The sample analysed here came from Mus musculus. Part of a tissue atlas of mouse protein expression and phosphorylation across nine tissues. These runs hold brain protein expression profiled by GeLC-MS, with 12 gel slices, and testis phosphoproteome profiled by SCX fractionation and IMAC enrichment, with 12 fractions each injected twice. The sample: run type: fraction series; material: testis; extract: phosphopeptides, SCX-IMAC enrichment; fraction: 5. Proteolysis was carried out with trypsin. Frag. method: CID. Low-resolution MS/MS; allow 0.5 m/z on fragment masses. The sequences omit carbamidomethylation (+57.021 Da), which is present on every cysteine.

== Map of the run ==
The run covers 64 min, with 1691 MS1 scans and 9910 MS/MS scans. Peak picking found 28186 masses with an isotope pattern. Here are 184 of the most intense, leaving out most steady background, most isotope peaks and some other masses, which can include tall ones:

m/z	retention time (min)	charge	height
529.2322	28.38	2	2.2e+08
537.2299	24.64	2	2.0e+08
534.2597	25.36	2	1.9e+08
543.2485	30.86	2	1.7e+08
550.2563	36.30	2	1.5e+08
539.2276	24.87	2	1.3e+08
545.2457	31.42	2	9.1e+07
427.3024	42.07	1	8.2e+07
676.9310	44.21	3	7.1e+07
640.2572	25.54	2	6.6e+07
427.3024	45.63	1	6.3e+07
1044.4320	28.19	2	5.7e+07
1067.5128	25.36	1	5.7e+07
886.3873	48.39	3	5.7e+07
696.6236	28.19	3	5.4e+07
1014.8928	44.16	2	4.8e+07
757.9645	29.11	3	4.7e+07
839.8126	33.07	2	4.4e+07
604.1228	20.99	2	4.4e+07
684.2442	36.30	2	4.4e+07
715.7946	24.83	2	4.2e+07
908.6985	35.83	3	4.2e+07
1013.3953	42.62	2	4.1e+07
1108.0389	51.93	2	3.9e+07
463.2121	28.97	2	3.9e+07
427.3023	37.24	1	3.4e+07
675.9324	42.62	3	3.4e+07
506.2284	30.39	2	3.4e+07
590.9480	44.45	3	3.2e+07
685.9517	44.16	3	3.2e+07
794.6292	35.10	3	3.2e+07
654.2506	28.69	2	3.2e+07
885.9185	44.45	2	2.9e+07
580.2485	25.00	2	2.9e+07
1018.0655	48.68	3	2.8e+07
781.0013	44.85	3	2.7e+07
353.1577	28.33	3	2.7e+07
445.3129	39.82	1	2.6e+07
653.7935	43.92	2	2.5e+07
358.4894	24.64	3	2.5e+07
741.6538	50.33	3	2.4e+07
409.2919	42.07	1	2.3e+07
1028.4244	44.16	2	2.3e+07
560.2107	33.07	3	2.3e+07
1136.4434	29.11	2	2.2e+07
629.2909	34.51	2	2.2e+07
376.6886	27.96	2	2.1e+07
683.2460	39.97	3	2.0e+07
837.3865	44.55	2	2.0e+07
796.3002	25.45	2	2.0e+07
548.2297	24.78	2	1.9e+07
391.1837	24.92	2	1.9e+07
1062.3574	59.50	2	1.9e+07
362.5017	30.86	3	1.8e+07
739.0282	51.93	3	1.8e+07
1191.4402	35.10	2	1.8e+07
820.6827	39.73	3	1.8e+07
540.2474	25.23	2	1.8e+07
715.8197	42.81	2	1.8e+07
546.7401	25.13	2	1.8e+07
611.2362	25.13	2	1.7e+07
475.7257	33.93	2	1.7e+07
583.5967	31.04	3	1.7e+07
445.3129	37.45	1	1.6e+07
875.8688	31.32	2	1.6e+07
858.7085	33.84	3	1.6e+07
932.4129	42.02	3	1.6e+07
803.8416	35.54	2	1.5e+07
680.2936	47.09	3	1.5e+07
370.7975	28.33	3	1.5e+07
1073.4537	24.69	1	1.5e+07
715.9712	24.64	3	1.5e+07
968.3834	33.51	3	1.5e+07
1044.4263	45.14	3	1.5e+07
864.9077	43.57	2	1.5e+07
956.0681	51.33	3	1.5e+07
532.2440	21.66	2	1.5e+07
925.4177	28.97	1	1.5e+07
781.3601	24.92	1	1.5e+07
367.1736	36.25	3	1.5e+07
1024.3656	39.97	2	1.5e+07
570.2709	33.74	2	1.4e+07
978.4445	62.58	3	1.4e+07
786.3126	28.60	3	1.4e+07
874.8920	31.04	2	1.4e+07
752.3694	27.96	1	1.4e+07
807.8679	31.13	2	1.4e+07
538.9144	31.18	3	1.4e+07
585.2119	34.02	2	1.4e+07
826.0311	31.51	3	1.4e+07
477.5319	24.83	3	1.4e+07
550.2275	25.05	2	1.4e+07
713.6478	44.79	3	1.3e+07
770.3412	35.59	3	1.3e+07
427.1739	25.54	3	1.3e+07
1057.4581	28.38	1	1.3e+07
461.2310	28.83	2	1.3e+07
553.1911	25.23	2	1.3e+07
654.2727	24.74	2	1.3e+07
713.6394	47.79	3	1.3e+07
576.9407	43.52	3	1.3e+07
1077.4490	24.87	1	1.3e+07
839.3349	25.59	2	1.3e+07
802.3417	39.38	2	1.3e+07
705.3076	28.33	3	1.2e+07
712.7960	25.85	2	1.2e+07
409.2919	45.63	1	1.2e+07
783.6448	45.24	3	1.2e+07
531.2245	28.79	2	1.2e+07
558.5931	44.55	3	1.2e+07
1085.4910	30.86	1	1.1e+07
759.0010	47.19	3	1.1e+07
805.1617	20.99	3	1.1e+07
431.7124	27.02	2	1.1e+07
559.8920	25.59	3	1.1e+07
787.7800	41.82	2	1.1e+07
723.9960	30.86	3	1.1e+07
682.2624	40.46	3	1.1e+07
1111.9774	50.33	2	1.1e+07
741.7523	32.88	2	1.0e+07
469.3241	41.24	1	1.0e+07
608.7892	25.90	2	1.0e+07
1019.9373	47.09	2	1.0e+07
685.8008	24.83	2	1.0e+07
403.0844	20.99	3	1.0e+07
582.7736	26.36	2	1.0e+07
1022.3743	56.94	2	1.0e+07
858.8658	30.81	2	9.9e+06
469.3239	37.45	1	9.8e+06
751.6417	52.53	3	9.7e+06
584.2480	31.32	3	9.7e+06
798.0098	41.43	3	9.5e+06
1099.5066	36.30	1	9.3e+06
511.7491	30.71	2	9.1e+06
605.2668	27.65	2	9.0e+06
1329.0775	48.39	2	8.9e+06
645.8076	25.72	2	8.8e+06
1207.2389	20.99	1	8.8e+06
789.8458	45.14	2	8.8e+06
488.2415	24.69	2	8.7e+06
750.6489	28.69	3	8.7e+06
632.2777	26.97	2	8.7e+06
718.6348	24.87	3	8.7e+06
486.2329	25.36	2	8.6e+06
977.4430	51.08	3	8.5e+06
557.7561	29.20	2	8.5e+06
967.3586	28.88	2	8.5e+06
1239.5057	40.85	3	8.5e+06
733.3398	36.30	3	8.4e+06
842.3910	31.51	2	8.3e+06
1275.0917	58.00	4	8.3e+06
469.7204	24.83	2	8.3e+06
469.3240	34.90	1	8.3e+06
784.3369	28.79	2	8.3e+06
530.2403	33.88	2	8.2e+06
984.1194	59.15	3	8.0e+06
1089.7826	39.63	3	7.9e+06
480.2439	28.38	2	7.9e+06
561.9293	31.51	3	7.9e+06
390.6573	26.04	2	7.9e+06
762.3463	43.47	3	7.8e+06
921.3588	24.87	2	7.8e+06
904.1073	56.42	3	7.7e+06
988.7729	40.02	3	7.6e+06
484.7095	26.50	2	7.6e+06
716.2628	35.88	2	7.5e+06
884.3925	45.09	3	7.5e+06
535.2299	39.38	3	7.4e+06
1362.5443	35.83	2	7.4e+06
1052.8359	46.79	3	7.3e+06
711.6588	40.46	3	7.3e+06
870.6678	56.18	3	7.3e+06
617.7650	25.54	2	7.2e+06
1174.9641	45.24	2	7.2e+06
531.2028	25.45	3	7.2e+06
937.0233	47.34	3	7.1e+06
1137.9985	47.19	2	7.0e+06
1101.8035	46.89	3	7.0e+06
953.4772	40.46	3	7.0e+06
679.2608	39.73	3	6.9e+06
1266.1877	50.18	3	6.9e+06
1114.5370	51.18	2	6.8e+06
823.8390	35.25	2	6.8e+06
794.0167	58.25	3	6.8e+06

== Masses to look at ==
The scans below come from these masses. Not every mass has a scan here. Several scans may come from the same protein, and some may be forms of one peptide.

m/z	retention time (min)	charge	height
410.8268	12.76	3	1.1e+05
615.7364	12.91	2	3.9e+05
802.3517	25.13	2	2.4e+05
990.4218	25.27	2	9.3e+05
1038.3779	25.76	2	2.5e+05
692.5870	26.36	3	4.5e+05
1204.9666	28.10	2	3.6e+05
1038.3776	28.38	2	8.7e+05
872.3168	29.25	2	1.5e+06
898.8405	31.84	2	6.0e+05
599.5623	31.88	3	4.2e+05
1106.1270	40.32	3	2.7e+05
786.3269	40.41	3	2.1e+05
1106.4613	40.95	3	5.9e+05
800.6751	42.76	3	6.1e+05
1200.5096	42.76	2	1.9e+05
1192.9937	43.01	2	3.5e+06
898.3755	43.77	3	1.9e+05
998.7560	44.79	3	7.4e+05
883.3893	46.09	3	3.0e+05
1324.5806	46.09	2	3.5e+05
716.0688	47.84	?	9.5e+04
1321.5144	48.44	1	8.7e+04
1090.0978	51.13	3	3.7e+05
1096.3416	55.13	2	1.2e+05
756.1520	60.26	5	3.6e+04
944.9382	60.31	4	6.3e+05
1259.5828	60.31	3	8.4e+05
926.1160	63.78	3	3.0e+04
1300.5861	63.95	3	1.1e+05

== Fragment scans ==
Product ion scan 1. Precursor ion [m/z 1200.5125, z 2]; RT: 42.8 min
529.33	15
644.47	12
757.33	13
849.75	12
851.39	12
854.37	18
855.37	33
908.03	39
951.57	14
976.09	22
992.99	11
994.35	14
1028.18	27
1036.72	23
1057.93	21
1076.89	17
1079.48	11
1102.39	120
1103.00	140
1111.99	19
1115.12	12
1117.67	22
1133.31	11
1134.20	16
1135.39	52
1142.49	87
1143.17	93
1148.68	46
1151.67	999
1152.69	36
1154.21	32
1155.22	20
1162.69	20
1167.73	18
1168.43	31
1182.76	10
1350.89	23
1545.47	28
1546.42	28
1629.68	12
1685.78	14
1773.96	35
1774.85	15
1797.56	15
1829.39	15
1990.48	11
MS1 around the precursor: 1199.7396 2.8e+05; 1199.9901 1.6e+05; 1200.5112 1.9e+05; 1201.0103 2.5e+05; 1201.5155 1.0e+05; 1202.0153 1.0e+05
Peak labels: 757.33 y7-H3PO4 | 855.37 y7 | 908.03 y16-H3PO4^2 | 1036.72 y18-H3PO4^2 | 1148.68 b10-H3PO4 | 1151.67 parent-H3PO4^2 | 1154.21 y10 | 1155.22 y10+i | 1545.47 b13 | 1773.96 b15 | 1774.85 b15+i
Potential peptides:
#1 TEQELPRPQS[Phospho]PSDLDS[Phospho]LDGR (confidence 90%)
#2 TEQELPRPQSPS[Phospho]DLDS[Phospho]LDGR (confidence 5%)

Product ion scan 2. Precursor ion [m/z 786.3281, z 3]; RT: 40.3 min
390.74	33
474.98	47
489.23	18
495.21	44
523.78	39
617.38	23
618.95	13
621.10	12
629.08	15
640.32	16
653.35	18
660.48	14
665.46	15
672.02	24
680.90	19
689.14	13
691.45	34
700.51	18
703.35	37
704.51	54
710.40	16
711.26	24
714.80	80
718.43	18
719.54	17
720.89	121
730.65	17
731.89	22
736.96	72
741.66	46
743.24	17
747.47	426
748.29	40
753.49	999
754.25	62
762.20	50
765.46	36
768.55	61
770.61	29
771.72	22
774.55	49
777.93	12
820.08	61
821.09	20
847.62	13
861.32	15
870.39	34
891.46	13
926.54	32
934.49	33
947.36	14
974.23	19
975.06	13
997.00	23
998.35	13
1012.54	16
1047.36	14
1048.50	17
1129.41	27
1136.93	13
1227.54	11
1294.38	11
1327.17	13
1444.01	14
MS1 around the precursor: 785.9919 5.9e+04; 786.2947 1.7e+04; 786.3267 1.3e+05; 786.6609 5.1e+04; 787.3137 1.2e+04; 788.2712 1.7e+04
Peak labels: 390.74 y8-H3PO4^2 | 474.98 y10-H3PO4^2 | 523.78 y10^2 | 617.38 b5 | 711.26 y7 | 714.80 y13^2 | 753.49 parent-H3PO4^3 | 774.55 b14-H3PO4^2 | 820.08 y15^2 | 870.39 y16^2 | 934.49 y17^2
Potential peptides:
#1 FPEDQTPITNS[Phospho]PAS[Phospho]AGDHVGR with an M+1 precursor (confidence 85%)
#2 FPEDQTPIT[Phospho]NSPAS[Phospho]AGDHVGR with an M+1 precursor (confidence 10%)

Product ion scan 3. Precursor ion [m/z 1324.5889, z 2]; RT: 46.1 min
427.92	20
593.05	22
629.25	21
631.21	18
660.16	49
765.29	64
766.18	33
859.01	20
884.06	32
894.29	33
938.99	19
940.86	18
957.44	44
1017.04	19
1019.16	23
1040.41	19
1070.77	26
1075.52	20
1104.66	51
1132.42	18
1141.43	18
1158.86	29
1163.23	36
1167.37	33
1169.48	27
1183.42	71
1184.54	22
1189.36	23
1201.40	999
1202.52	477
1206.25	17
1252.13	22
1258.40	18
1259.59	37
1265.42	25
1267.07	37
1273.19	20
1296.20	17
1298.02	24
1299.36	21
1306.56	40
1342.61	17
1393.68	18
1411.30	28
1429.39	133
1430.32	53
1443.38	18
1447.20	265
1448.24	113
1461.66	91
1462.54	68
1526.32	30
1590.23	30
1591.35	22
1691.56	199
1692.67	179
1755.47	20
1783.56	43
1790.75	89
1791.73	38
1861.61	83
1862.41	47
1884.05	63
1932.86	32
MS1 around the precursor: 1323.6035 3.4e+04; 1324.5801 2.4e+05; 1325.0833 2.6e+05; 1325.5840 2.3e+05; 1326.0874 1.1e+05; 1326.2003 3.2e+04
Peak labels: 593.05 y5 | 629.25 b6 | 765.29 y7 | 766.18 y7+i | 894.29 y8 | 957.44 b10 | 1040.41 b11-H2O | 1104.66 y10 | 1169.48 b12-H2O | 1183.42 y11-H2O | 1201.40 y11 | 1202.52 y11+i | 1429.39 b14-H2O | 1430.32 b14-H2O+i | 1461.66 y13 | 1462.54 y13+i | 1691.56 y15 | 1692.67 y15+i | 1790.75 y16 | 1791.73 y16+i | 1861.61 y17 | 1862.41 y17+i | 1884.05 b18 | 1932.86 y18
Potential peptides:
#1 PTVDDTSAAVTEEMPPLEGDDDTSR (confidence 99%)

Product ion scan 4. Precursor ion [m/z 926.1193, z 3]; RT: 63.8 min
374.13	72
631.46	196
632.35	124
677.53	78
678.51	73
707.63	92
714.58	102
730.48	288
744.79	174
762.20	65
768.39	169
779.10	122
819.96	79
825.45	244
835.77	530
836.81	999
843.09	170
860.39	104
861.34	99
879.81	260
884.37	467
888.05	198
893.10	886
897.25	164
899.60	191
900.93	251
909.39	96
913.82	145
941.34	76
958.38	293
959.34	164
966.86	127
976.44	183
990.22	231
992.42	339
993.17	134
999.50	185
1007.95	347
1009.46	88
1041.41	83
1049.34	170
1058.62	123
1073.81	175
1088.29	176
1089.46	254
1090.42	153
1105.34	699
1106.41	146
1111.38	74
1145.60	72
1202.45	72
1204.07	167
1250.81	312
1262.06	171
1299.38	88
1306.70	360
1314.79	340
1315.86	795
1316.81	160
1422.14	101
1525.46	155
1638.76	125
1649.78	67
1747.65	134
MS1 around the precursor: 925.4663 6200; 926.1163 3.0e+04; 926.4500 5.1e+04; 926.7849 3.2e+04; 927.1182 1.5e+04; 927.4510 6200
Peak labels: 374.13 y3 | 631.46 y5 | 730.48 y13^2 | 744.79 b14^2 | 762.20 b7 | 779.10 b15-H2O^2 or y14-H2O^2 | 836.81 y15^2 | 893.10 y16^2 | 900.93 b17^2 | 958.38 b18^2 or y8-H2O | 976.44 y8 | 992.42 b9 | 1007.95 y18^2 | 1009.46 b19^2 | 1073.81 b20^2 | 1089.46 y9 | 1090.42 y9+i | 1105.34 b10 | 1106.41 b10+i | 1306.70 b24-H2O^2 | 1315.86 b24^2
Potential peptides:
#1 ADNQEGFMVIPDGLSLLDTEEQNLK (confidence 90%)

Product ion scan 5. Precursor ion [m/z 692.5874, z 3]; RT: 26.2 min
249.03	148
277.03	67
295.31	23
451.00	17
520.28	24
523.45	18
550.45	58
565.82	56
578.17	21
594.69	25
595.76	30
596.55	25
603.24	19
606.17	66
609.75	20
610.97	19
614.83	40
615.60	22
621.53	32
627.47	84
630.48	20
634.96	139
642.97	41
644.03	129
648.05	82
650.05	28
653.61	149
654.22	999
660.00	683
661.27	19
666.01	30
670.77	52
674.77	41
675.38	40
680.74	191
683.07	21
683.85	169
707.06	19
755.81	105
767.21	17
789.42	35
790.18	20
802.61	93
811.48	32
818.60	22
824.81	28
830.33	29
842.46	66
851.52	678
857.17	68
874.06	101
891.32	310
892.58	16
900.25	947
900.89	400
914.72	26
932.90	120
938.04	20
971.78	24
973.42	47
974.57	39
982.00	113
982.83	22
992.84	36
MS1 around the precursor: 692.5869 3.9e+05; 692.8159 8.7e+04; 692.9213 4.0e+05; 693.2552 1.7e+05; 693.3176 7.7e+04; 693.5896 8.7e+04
Peak labels: 249.03 a2 | 277.03 b2 | 550.45 y9^2 | 614.83 y10^2 | 660.00 parent-H3PO4^3 | 755.81 y12^2 | 802.61 b14-H3PO4^2 | 830.33 b7-H2O | 851.52 y15-H3PO4^2 or b14^2 | 891.32 y15-H2O^2 | 900.25 y15^2 | 932.90 y16-H3PO4^2 | 982.00 y16^2
Potential peptides:
#1 IYSSDS[Phospho]DEGS[Phospho]EEDKAQR (confidence 70%)
#2 IYSS[Phospho]DSDEGS[Phospho]EEDKAQR (confidence 15%)
#3 IYS[Phospho]SDSDEGS[Phospho]EEDKAQR (confidence 10%)

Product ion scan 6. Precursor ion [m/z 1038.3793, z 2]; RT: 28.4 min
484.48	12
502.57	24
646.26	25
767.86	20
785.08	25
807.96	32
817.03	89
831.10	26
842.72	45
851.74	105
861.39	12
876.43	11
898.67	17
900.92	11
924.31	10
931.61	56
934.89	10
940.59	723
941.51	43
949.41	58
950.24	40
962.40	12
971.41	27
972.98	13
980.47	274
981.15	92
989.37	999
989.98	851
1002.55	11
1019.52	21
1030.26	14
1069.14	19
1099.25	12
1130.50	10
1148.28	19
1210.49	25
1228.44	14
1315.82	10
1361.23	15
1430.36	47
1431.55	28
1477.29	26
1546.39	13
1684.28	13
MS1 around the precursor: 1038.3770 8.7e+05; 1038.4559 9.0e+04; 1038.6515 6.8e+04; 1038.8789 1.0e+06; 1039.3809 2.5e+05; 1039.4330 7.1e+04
Peak labels: 502.57 y4 | 646.26 b5 | 785.08 a6 | 807.96 y14-H2O^2 | 817.03 y14^2 | 851.74 b14^2 or y15-H3PO4^2 | 989.37 parent-H3PO4^2 | 1019.52 y9 | 1430.36 y12
Potential peptides:
#1 IYS[Phospho]SDS[Phospho]DEGSEEDKAQR (confidence 35%)
#2 IYS[Phospho]SDSDEGS[Phospho]EEDKAQR (confidence 30%)
#3 IY[Phospho]SSDSDEGS[Phospho]EEDKAQR (confidence 10%)
#4 IY[Phospho]SSDS[Phospho]DEGSEEDKAQR (confidence 10%)

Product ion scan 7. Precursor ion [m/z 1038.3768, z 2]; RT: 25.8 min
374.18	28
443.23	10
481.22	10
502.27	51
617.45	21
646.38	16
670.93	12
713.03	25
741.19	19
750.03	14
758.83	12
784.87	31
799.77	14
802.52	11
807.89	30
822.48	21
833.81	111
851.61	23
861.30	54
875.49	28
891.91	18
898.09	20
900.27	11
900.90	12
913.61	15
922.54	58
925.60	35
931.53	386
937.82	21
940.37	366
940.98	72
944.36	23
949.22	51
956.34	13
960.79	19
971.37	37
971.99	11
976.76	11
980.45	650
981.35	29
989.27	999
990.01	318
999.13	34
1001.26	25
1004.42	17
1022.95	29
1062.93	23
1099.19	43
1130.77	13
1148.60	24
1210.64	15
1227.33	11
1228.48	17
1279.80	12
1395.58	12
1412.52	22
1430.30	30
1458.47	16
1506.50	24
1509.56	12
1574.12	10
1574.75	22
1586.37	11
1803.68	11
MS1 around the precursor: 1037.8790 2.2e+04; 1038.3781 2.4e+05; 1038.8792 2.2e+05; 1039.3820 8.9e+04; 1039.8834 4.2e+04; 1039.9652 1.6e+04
Peak labels: 374.18 y3 | 502.27 y4 | 617.45 y5 | 807.89 y14-H3PO4^2 | 875.49 y7 | 944.36 y8-H3PO4 | 949.22 a8 | 989.27 parent-H3PO4^2 | 1001.26 y9-H3PO4 | 1412.52 y12-H2O | 1803.68 b16-H3PO4
Potential peptides:
#1 IYSS[Phospho]DSDEGS[Phospho]EEDKAQR (confidence 60%)
#2 IYS[Phospho]SDSDEGS[Phospho]EEDKAQR (confidence 25%)
#3 IYSSDS[Phospho]DEGS[Phospho]EEDKAQR (confidence 10%)

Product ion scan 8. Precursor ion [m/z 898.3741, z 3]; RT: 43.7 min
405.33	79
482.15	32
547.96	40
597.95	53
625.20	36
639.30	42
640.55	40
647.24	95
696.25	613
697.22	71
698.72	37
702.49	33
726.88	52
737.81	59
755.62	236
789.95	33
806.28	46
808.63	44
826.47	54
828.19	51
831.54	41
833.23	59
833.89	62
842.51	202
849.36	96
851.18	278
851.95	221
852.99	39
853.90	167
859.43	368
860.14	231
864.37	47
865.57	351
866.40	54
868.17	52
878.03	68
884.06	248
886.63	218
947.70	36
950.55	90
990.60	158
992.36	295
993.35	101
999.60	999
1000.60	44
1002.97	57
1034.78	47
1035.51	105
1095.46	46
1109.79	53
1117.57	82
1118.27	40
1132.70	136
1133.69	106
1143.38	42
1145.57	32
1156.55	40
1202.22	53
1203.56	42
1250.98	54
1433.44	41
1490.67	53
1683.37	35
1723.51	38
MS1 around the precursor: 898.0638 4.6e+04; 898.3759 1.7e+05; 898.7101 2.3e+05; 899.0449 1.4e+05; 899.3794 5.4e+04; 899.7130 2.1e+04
Peak labels: 405.33 y3 | 625.20 b5 | 696.25 b6 | 702.49 y6-H3PO4 | 789.95 b15^2 | 842.51 y14-H2O^2 | 851.18 y14^2 | 864.37 b8 | 865.57 parent-H3PO4^3 | 947.70 b17^2 | 950.55 y17-H3PO4^2 or y16^2 | 990.60 y17-H2O^2 | 992.36 b9 | 993.35 b9+i | 999.60 y17^2 | 1095.46 b19^2 | 1250.98 b22-H2O^2
Potential peptides:
#1 RSS[Phospho]TLAPAQPDGTESEWT[Phospho]DVETR (confidence 25%)
#2 RS[Phospho]STLAPAQPDGTESEWT[Phospho]DVETR (confidence 25%)
#3 RSS[Phospho]TLAPAQPDGTES[Phospho]EWTDVETR (confidence 15%)
#4 RS[Phospho]STLAPAQPDGTES[Phospho]EWTDVETR (confidence 10%)

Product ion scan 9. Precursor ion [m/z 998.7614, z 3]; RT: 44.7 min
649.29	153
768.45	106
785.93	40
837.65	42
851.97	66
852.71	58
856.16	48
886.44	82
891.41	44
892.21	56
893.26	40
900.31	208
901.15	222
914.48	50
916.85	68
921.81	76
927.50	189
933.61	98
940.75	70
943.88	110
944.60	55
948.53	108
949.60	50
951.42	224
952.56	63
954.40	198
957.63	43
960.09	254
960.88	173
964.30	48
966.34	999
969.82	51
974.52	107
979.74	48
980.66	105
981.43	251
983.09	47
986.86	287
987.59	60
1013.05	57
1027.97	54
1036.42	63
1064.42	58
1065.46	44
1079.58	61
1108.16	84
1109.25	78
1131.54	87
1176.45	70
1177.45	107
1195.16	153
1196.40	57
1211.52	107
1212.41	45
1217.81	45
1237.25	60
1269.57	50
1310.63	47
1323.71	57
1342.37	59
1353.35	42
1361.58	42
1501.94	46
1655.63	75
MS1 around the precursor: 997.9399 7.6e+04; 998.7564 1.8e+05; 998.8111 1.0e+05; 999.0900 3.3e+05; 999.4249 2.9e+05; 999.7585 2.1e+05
Peak labels: 649.29 y7 | 768.45 y15^2 | 900.31 y17^2 | 916.85 b17-H3PO4^2 | 943.88 y18^2 | 951.42 y10 | 952.56 y10+i | 966.34 parent-H3PO4^3 | 1064.42 y11 | 1065.46 y11+i | 1079.58 b19^2 | 1177.45 b11-H2O | 1211.52 y12 | 1212.41 y12+i | 1323.71 b25^2 | 1655.63 b15
Potential peptides:
#1 TNGKGS[Phospho]PEEQSPS[Phospho]PVQFINSTGAGDSSR (confidence 75%)
#2 T[Phospho]NGKGSPEEQSPS[Phospho]PVQFINSTGAGDSSR (confidence 10%)
#3 TNGKGSPEEQS[Phospho]PS[Phospho]PVQFINSTGAGDSSR (confidence 5%)
#4 TNGKGS[Phospho]PEEQS[Phospho]PSPVQFINSTGAGDSSR (confidence 5%)

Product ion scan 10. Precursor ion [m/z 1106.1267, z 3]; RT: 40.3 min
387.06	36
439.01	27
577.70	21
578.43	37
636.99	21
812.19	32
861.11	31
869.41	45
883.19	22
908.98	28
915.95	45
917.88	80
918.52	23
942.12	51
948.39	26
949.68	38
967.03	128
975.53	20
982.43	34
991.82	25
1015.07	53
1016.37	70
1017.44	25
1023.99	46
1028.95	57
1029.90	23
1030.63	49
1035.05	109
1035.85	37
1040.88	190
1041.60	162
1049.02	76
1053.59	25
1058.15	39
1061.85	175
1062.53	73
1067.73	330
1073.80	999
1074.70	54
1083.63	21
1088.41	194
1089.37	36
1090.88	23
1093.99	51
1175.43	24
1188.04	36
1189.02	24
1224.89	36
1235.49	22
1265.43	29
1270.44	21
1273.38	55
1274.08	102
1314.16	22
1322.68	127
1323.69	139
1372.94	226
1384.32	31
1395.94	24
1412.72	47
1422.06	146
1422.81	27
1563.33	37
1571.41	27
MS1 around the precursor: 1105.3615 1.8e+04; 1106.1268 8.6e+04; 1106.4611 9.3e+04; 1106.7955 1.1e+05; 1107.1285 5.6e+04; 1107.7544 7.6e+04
Peak labels: 869.41 y15-H3PO4^2 | 917.88 y16-H3PO4^2 | 967.03 y16^2 | 1073.80 parent-H3PO4^3 | 1083.63 y9-H3PO4 | 1088.41 y18^2 | 1188.04 y20^2 | 1235.49 y10-NH3 | 1270.44 b14 | 1274.08 y22^2 | 1322.68 y23^2 | 1372.94 y24^2 or y25-H3PO4^2 | 1422.06 y25^2
Potential peptides:
#1 GDGGSTPTPGDSLQNPDT[Phospho]ASEALSEPES[Phospho]QRR (confidence 40%)
#2 GDGGSTPTPGDSLQNPDTAS[Phospho]EALSEPES[Phospho]QRR (confidence 30%)
#3 GDGGSTPTPGDSLQNPDT[Phospho]ASEALS[Phospho]EPESQRR (confidence 10%)
#4 GDGGSTPTPGDSLQNPDTAS[Phospho]EALS[Phospho]EPESQRR (confidence 5%)

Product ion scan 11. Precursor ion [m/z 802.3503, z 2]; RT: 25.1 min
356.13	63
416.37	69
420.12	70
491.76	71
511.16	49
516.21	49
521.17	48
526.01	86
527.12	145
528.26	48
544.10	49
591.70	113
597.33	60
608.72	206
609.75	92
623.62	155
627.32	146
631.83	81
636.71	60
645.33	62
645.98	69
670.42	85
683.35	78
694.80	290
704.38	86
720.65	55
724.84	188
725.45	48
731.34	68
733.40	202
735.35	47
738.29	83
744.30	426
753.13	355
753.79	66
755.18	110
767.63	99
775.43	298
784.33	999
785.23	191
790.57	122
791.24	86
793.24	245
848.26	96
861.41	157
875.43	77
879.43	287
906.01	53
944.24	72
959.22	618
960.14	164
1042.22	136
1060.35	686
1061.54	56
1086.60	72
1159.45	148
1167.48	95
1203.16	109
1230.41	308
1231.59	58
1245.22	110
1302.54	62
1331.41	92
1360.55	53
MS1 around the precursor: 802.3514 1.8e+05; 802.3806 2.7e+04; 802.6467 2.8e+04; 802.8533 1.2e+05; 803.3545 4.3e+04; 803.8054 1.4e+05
Peak labels: 356.13 b4-H2O | 420.12 y4 | 516.21 a6 | 521.17 y5 | 526.01 b6-H2O | 527.12 b6-NH3 | 528.26 b6-NH3+i | 544.10 b6 | 627.32 b7-H2O | 645.33 b7 | 645.98 y14-H3PO4^2 | 694.80 y14^2 | 725.45 b8-NH3 | 753.13 parent-H3PO4^2 | 775.43 y7 | 793.24 parent-H2O^2 | 861.41 y9-H3PO4 | 959.22 y9 | 960.14 y9+i | 1060.35 y10 | 1086.60 b12-H3PO4 | 1159.45 y11 | 1167.48 b12-NH3 | 1230.41 y12 | 1231.59 y12+i | 1331.41 b15-H3PO4
Potential peptides:
#1 SQSAAVTPSS[Phospho]STSSAR (confidence 60%)
#2 SQSAAVTPSSS[Phospho]TSSAR (confidence 20%)
#3 SQSAAVTPS[Phospho]SSTSSAR (confidence 15%)

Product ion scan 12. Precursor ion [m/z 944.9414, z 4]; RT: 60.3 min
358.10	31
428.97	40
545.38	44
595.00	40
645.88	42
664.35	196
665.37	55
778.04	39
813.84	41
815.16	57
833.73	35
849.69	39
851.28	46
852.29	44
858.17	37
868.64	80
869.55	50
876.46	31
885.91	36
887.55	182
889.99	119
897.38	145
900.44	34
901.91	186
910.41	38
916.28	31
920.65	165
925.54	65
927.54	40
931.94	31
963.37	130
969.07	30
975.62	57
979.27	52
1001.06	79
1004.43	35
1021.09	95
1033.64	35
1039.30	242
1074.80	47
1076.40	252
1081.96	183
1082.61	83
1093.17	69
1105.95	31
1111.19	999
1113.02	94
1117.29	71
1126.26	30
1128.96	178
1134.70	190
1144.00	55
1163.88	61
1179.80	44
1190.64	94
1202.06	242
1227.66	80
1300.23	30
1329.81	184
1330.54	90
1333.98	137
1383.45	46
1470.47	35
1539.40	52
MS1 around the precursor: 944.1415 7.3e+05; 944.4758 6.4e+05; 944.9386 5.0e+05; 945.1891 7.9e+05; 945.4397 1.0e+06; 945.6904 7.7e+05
Peak labels: 358.10 b3-H2O | 428.97 b4-H2O | 645.88 y12^2 | 664.35 y6 | 665.37 y6+i | 885.91 y16^2 | 887.55 y24^3 | 889.99 b8 | 920.65 parent-H3PO4^4 | 963.37 y26^3 | 1039.30 y28^3 | 1081.96 y29^3 | 1111.19 y30^3 | 1117.29 b10 | 1134.70 y31^3 | 1202.06 y33^3 | 1330.54 y24^2
Potential peptides:
#1 [Acetyl]-MDSASQDINLNS[Phospho]PNKGVLSDFMTDVPVDPGVVHR (confidence 85%)
#2 [Acetyl]-MDSASQDINLNSPNKGVLS[Phospho]DFMTDVPVDPGVVHR (confidence 10%)

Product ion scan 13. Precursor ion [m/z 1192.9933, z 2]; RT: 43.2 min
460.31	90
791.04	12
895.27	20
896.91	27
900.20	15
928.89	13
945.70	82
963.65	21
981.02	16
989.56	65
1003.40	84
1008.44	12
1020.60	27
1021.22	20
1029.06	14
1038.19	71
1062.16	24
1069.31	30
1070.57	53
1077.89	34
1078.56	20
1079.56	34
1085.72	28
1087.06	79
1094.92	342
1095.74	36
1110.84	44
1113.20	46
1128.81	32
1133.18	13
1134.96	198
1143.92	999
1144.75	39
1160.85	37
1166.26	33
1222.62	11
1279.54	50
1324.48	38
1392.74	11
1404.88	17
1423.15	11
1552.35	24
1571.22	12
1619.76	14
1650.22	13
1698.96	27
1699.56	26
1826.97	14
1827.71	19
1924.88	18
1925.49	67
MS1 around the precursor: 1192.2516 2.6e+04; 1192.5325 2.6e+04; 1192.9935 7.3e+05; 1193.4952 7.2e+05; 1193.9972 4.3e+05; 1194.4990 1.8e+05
Peak labels: 460.31 y4 | 895.27 b8-H3PO4 | 896.91 y17-H3PO4^2 | 945.70 y17^2 | 1003.40 y18^2 | 1008.44 b9-H3PO4 | 1020.60 b19-H3PO4^2 | 1038.19 y19-H3PO4^2 | 1077.89 y19-H2O^2 | 1078.56 y9 | 1087.06 y19^2 | 1094.92 y20-H3PO4^2 | 1143.92 parent-H3PO4^2 | 1279.54 y12 | 1324.48 b13-H3PO4 | 1552.35 b15-H3PO4 | 1699.56 b16-H3PO4 | 1827.71 b17-H3PO4 | 1924.88 b18-H3PO4 | 1925.49 b17
Potential peptides:
#1 VIS[Phospho]DS[Phospho]ESDIGGSDVEFKPDTK (confidence 70%)
#2 VIS[Phospho]DSES[Phospho]DIGGSDVEFKPDTK (confidence 25%)

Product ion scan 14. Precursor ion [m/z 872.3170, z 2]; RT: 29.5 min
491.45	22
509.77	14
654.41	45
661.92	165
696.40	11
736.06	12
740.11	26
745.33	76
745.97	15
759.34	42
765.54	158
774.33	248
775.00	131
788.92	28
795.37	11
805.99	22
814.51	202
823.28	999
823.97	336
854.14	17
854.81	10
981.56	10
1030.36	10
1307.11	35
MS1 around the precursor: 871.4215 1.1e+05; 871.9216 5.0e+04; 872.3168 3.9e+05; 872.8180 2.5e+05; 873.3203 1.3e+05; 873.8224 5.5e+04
Peak labels: 491.45 y7^2 | 661.92 y10^2 | 740.11 y12-H3PO4^2 | 788.92 y12^2 | 823.28 parent-H3PO4^2
Potential peptides:
#1 S[Phospho]SS[Phospho]PEDRYTEQER (confidence 65%)
#2 SS[Phospho]S[Phospho]PEDRYTEQER (confidence 20%)

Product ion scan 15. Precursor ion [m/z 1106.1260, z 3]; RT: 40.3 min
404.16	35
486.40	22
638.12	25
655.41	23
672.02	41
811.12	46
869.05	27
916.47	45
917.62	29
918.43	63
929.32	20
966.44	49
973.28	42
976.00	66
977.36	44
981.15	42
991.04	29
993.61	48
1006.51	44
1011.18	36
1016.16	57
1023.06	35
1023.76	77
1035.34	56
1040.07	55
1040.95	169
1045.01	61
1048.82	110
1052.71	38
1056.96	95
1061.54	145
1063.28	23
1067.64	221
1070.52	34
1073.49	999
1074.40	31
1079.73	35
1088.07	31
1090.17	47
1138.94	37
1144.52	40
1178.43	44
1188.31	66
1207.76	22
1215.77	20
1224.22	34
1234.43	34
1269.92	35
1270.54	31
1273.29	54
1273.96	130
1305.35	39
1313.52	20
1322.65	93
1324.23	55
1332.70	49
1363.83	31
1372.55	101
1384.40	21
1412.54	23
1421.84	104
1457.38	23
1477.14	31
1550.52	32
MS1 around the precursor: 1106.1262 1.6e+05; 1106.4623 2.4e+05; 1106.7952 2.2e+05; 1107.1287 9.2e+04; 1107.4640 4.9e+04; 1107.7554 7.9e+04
Peak labels: 1048.82 y29^3 | 1073.49 parent-H3PO4^3 | 1088.07 y18^2 | 1144.52 y19^2 | 1234.43 y10-H3PO4 | 1270.54 b14 | 1273.96 y22^2 | 1322.65 y23^2 | 1324.23 y24-H3PO4^2 | 1332.70 y10 | 1372.55 y25-H3PO4^2 | 1421.84 y25^2
Potential peptides:
#1 GDGGSTPTPGDSLQNPDTASEALS[Phospho]EPES[Phospho]QRR (confidence 40%)
#2 GDGGSTPTPGDSLQNPDTAS[Phospho]EALSEPES[Phospho]QRR (confidence 20%)
#3 GDGGSTPTPGDSLQNPDT[Phospho]ASEALSEPES[Phospho]QRR (confidence 10%)
#4 GDGGSTPTPGDSLQNPDTAS[Phospho]EALS[Phospho]EPESQRR (confidence 5%)

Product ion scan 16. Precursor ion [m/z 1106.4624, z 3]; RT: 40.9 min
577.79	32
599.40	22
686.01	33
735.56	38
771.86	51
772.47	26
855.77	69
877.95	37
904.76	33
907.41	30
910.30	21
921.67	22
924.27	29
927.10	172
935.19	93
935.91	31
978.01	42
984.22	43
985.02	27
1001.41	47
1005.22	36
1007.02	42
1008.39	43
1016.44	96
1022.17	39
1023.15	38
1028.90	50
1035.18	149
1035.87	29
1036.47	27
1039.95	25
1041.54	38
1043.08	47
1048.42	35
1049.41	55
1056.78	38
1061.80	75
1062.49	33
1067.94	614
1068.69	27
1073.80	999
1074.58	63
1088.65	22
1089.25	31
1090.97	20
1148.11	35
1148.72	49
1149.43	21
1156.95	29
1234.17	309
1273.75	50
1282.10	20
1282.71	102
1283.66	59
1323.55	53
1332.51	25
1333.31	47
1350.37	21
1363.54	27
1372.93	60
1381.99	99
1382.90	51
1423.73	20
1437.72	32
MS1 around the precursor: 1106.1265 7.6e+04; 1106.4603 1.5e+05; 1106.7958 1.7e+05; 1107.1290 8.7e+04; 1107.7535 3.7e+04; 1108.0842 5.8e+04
Peak labels: 907.41 b10 | 927.10 y16^2 | 935.19 y17-H3PO4^2 | 1016.44 y29-H3PO4^3 | 1067.94 b22^2 | 1073.80 parent-H3PO4^3 | 1148.11 y20^2 | 1234.17 y22^2 | 1282.71 y23^2 | 1350.37 b14 | 1381.99 y25^2
Potential peptides:
#1 GDGGS[Phospho]TPTPGDSLQNPDTASEALS[Phospho]EPESQRR with an M+1 precursor (confidence 20%)
#2 GDGGST[Phospho]PTPGDSLQNPDTASEALS[Phospho]EPESQRR with an M+1 precursor (confidence 15%)
#3 GDGGS[Phospho]TPTPGDSLQNPDTASEALSEPES[Phospho]QRR with an M+1 precursor (confidence 10%)
#4 GDGGS[Phospho]TPTPGDSLQNPDTAS[Phospho]EALSEPESQRR with an M+1 precursor (confidence 10%)

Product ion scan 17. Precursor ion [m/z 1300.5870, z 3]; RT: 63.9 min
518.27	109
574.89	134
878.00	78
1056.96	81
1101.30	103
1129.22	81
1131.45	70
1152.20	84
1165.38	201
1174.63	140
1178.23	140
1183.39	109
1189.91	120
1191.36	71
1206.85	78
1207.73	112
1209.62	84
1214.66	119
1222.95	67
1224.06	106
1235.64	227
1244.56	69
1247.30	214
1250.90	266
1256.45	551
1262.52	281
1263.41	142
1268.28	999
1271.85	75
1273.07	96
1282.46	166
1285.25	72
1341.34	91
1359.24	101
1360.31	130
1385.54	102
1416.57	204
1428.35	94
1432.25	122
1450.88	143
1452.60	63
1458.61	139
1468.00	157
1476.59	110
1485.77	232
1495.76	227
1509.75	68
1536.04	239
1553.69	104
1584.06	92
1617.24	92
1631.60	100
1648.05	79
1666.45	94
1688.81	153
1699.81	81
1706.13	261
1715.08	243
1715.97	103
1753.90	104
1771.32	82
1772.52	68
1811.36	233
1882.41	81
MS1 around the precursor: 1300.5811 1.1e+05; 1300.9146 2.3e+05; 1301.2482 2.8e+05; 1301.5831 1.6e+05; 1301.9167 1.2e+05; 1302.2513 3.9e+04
Peak labels: 878.00 b17-H2O^2 | 1129.22 y18^2 | 1131.45 b30^3 | 1165.38 y9-H2O or b22-H2O^2 | 1183.39 y9 | 1206.85 y32-H3PO4^3 | 1209.62 y21-H3PO4^2 | 1256.45 b33^3 | 1268.28 parent-H3PO4^3 | 1359.24 b25^2 | 1416.57 b26^2 | 1450.88 b27-H3PO4^2 | 1452.60 y11 | 1485.77 b14 | 1553.69 y12 | 1617.24 y28-H3PO4^2 | 1631.60 b29^2 | 1666.45 y28^2 | 1715.08 y29^2 | 1753.90 b31^2 | 1771.32 y30^2
Potential peptides:
#1 LASSLPQTLKEESTSAENMSLETLRNS[Phospho]S[Phospho]PEDLFD (confidence 80%)

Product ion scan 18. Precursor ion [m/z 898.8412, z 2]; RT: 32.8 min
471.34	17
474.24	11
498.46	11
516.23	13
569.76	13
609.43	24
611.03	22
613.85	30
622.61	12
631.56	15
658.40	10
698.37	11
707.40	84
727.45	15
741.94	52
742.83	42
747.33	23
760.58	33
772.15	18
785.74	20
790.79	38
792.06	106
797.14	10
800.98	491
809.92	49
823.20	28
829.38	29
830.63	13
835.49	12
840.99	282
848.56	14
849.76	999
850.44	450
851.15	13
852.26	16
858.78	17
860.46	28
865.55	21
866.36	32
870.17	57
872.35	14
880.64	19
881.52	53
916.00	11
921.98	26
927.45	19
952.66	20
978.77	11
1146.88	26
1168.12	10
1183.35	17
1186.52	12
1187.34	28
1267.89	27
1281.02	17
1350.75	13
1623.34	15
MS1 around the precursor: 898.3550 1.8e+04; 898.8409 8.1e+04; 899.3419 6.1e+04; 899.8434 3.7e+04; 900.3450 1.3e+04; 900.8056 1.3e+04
Peak labels: 611.03 b5 | 707.40 y12^2 | 741.94 y13-H3PO4^2 | 772.15 b8-H3PO4 | 790.79 y13^2 | 829.38 y7-H3PO4 | 849.76 parent-H3PO4^2 | 870.17 b8 | 1183.35 b11-H3PO4
Potential peptides:
#1 SES[Phospho]ARGSDS[Phospho]EDEVLR (confidence 90%)

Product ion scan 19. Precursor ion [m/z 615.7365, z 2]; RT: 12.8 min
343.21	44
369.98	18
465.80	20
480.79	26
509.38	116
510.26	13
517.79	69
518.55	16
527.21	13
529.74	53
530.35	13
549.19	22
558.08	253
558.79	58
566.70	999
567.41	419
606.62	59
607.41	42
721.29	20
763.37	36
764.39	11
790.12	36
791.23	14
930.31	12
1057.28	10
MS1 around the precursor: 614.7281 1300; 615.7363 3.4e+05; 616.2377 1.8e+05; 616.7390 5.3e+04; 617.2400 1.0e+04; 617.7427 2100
Peak labels: 343.21 y3 | 480.79 y9-H3PO4^2 | 509.38 y10-H3PO4^2 | 529.74 y9^2 | 549.19 y10-H2O^2 | 558.08 y10^2 | 566.70 parent-H3PO4^2 | 606.62 parent-H2O^2 | 721.29 b7 | 763.37 y6 | 764.39 y6+i
Potential peptides:
#1 DGGAS[Phospho]PRS[Phospho]PAR (confidence 99%)

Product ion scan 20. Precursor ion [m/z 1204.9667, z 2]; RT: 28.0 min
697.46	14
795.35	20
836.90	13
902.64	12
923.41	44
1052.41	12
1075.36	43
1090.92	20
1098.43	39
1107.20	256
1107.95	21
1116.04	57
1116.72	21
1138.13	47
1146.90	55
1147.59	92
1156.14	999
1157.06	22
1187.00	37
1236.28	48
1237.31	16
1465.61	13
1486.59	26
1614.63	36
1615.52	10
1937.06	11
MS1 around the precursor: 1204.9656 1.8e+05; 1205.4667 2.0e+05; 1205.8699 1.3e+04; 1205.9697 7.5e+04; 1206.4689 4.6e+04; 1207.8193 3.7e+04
Peak labels: 697.46 b6-H3PO4 | 795.35 b6 | 923.41 y9 | 1052.41 y10 | 1075.36 b9-H3PO4 | 1156.14 parent-H3PO4^2 | 1486.59 b12 | 1614.63 y15 | 1615.52 y15+i
Potential peptides:
#1 T[Phospho]QEISRPNS[Phospho]PSEGEGESSDSR (confidence 45%)
#2 TQEIS[Phospho]RPNS[Phospho]PSEGEGESSDSR (confidence 45%)

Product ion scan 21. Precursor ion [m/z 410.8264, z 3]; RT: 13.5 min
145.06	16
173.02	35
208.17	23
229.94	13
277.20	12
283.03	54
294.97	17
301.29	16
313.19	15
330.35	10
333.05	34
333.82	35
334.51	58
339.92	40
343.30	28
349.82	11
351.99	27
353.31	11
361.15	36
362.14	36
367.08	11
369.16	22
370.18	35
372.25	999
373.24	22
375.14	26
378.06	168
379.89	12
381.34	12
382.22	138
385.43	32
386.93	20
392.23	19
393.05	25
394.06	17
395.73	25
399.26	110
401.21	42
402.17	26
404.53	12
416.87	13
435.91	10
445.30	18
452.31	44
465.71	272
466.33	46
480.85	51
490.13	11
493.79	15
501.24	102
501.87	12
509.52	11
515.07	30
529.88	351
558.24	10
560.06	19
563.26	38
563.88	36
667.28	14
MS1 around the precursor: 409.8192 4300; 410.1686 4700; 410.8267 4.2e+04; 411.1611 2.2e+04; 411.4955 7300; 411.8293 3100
Peak labels: 173.02 b2 | 343.30 y3 | 361.15 b7^2 | 370.18 b5-H3PO4 | 378.06 parent-H3PO4^3 | 382.22 y6^2 | 395.73 b8-H3PO4^2 | 452.31 y8-H3PO4^2 | 465.71 y7^2 | 480.85 y9-H3PO4^2 | 501.24 y8^2 | 529.88 y9^2
Potential peptides:
#1 DGGAS[Phospho]PRS[Phospho]PAR (confidence 99%)

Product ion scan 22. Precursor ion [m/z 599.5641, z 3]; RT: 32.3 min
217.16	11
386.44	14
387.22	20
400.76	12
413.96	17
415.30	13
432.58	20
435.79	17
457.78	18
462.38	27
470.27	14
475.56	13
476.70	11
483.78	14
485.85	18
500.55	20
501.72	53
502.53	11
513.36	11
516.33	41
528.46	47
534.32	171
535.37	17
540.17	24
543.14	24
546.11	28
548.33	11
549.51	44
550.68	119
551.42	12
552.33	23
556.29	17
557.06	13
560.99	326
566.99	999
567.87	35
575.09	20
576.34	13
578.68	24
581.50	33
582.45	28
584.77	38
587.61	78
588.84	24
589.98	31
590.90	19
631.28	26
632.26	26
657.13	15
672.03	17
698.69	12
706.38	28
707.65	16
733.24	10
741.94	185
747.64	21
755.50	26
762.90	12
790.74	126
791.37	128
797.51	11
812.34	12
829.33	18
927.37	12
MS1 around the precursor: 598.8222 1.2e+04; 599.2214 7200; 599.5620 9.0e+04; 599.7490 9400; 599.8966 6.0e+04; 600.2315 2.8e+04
Peak labels: 516.33 y4 | 566.99 parent-H3PO4^3 | 584.77 y10-H3PO4^2 | 631.28 y5 | 706.38 b13-H3PO4^2 | 741.94 y13-H3PO4^2 | 747.64 y12^2 | 790.74 y13^2
Potential peptides:
#1 SESARGS[Phospho]DS[Phospho]EDEVLR (confidence 60%)
#2 SES[Phospho]ARGSDS[Phospho]EDEVLR (confidence 35%)

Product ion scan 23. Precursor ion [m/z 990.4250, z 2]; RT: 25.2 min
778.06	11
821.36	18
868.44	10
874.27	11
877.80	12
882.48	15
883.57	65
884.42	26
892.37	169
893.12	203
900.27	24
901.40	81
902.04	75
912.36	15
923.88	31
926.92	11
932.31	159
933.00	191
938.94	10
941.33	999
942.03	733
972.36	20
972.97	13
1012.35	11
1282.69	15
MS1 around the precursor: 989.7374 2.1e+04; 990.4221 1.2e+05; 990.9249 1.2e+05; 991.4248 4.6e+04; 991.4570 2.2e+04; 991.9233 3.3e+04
Peak labels: 882.48 y8-H3PO4 | 883.57 y7 | 884.42 y7+i | 941.33 parent-H3PO4^2 | 972.36 a9
Potential peptides:
#1 [Acetyl]-S[Phospho]ESGSKSSQPLAS[Phospho]KQEK (confidence 45%)
#2 [Acetyl]-S[Phospho]ESGSKSS[Phospho]QPLASKQEK (confidence 10%)
#3 [Acetyl]-S[Phospho]ESGSKS[Phospho]SQPLASKQEK (confidence 10%)
#4 [Acetyl]-SES[Phospho]GSKSSQPLAS[Phospho]KQEK (confidence 5%)

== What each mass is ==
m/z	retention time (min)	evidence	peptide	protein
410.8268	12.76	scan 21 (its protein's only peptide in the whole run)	DGGAS[Phospho]PRS[Phospho]PAR	Slbp (rests on one peptide)
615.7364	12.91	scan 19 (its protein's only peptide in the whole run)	DGGAS[Phospho]PRS[Phospho]PAR	Slbp (rests on one peptide)
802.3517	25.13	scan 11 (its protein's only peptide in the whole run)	SQSAAVTPSS[Phospho]STSSAR (site uncertain)	Adrm1 (rests on one peptide)
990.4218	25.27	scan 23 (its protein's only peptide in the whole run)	[Acetyl]-S[Phospho]ESGSKSSQPLAS[Phospho]KQEK (only a guess)	Hmga1, if the peptide is right (rests on one peptide)
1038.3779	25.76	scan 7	IYSS[Phospho]DSDEGS[Phospho]EEDKAQR (site uncertain)	Leo1
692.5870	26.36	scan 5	IYSSDS[Phospho]DEGS[Phospho]EEDKAQR (site uncertain)	Leo1
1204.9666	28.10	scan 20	T[Phospho]QEISRPNS[Phospho]PSEGEGESSDSR (site uncertain)	Rere
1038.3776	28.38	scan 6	IYS[Phospho]SDS[Phospho]DEGSEEDKAQR (site uncertain)	Leo1
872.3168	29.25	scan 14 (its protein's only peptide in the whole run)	S[Phospho]SS[Phospho]PEDRYTEQER (site uncertain)	Cwc22 (rests on one peptide)
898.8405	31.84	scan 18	SES[Phospho]ARGSDS[Phospho]EDEVLR	Leo1
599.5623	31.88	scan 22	SESARGS[Phospho]DS[Phospho]EDEVLR (site uncertain)	Leo1
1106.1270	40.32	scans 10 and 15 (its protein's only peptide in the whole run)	GDGGSTPTPGDSLQNPDTASEALS[Phospho]EPES[Phospho]QRR (site uncertain)	Miga2 (rests on one peptide)
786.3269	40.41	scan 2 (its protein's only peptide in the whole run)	FPEDQTPITNS[Phospho]PAS[Phospho]AGDHVGR with an M+1 precursor (site uncertain)	Ccdc13 (rests on one peptide)
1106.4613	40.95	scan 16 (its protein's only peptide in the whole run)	GDGGS[Phospho]TPTPGDSLQNPDTASEALS[Phospho]EPESQRR with an M+1 precursor (only a guess)	Miga2, if the peptide is right (rests on one peptide)
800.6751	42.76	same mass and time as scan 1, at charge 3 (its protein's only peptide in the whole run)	TEQELPRPQS[Phospho]PSDLDS[Phospho]LDGR (site uncertain)	Atn1 (rests on one peptide)
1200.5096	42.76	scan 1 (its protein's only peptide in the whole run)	TEQELPRPQS[Phospho]PSDLDS[Phospho]LDGR (site uncertain)	Atn1 (rests on one peptide)
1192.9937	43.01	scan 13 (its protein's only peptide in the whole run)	VIS[Phospho]DS[Phospho]ESDIGGSDVEFKPDTK (site uncertain)	Msh6 (rests on one peptide)
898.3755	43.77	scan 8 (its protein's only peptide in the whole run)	RSS[Phospho]TLAPAQPDGTESEWT[Phospho]DVETR (only a guess)	Kif23, if the peptide is right (rests on one peptide)
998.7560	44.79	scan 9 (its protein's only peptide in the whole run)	TNGKGS[Phospho]PEEQSPS[Phospho]PVQFINSTGAGDSSR (site uncertain)	Cep41 (rests on one peptide)
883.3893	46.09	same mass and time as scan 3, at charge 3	PTVDDTSAAVTEEMPPLEGDDDTSR	Hsp90aa1
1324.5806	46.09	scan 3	PTVDDTSAAVTEEMPPLEGDDDTSR	Hsp90aa1
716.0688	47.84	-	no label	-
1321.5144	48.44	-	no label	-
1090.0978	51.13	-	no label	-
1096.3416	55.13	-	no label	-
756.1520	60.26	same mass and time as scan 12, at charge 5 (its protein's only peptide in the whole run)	[Acetyl]-MDSASQDINLNS[Phospho]PNKGVLSDFMTDVPVDPGVVHR (site uncertain)	Tpd52l2 (rests on one peptide)
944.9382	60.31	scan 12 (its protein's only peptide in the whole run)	[Acetyl]-MDSASQDINLNS[Phospho]PNKGVLSDFMTDVPVDPGVVHR (site uncertain)	Tpd52l2 (rests on one peptide)
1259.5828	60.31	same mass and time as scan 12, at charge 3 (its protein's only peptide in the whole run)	[Acetyl]-MDSASQDINLNS[Phospho]PNKGVLSDFMTDVPVDPGVVHR (site uncertain)	Tpd52l2 (rests on one peptide)
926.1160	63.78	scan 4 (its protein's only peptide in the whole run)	ADNQEGFMVIPDGLSLLDTEEQNLK	Ccdc13 (rests on one peptide)
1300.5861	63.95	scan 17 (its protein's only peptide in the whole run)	LASSLPQTLKEESTSAENMSLETLRNS[Phospho]S[Phospho]PEDLFD (uncertain)	Xrcc4, if the peptide is right (rests on one peptide)

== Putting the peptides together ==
- Scans 2 and 4: 2 peptides of Coiled-coil domain-containing protein 13 (Ccdc13, D3YV10). These scans cover residues 44-68 and 475-495 of its 709 residues.
- Scans 5, 6, 7, 18 and 22: 2 peptides of RNA polymerase-associated protein LEO1 (Leo1, Q5XJE5). These scans cover residues 272-286 and 606-622 of its 667 residues.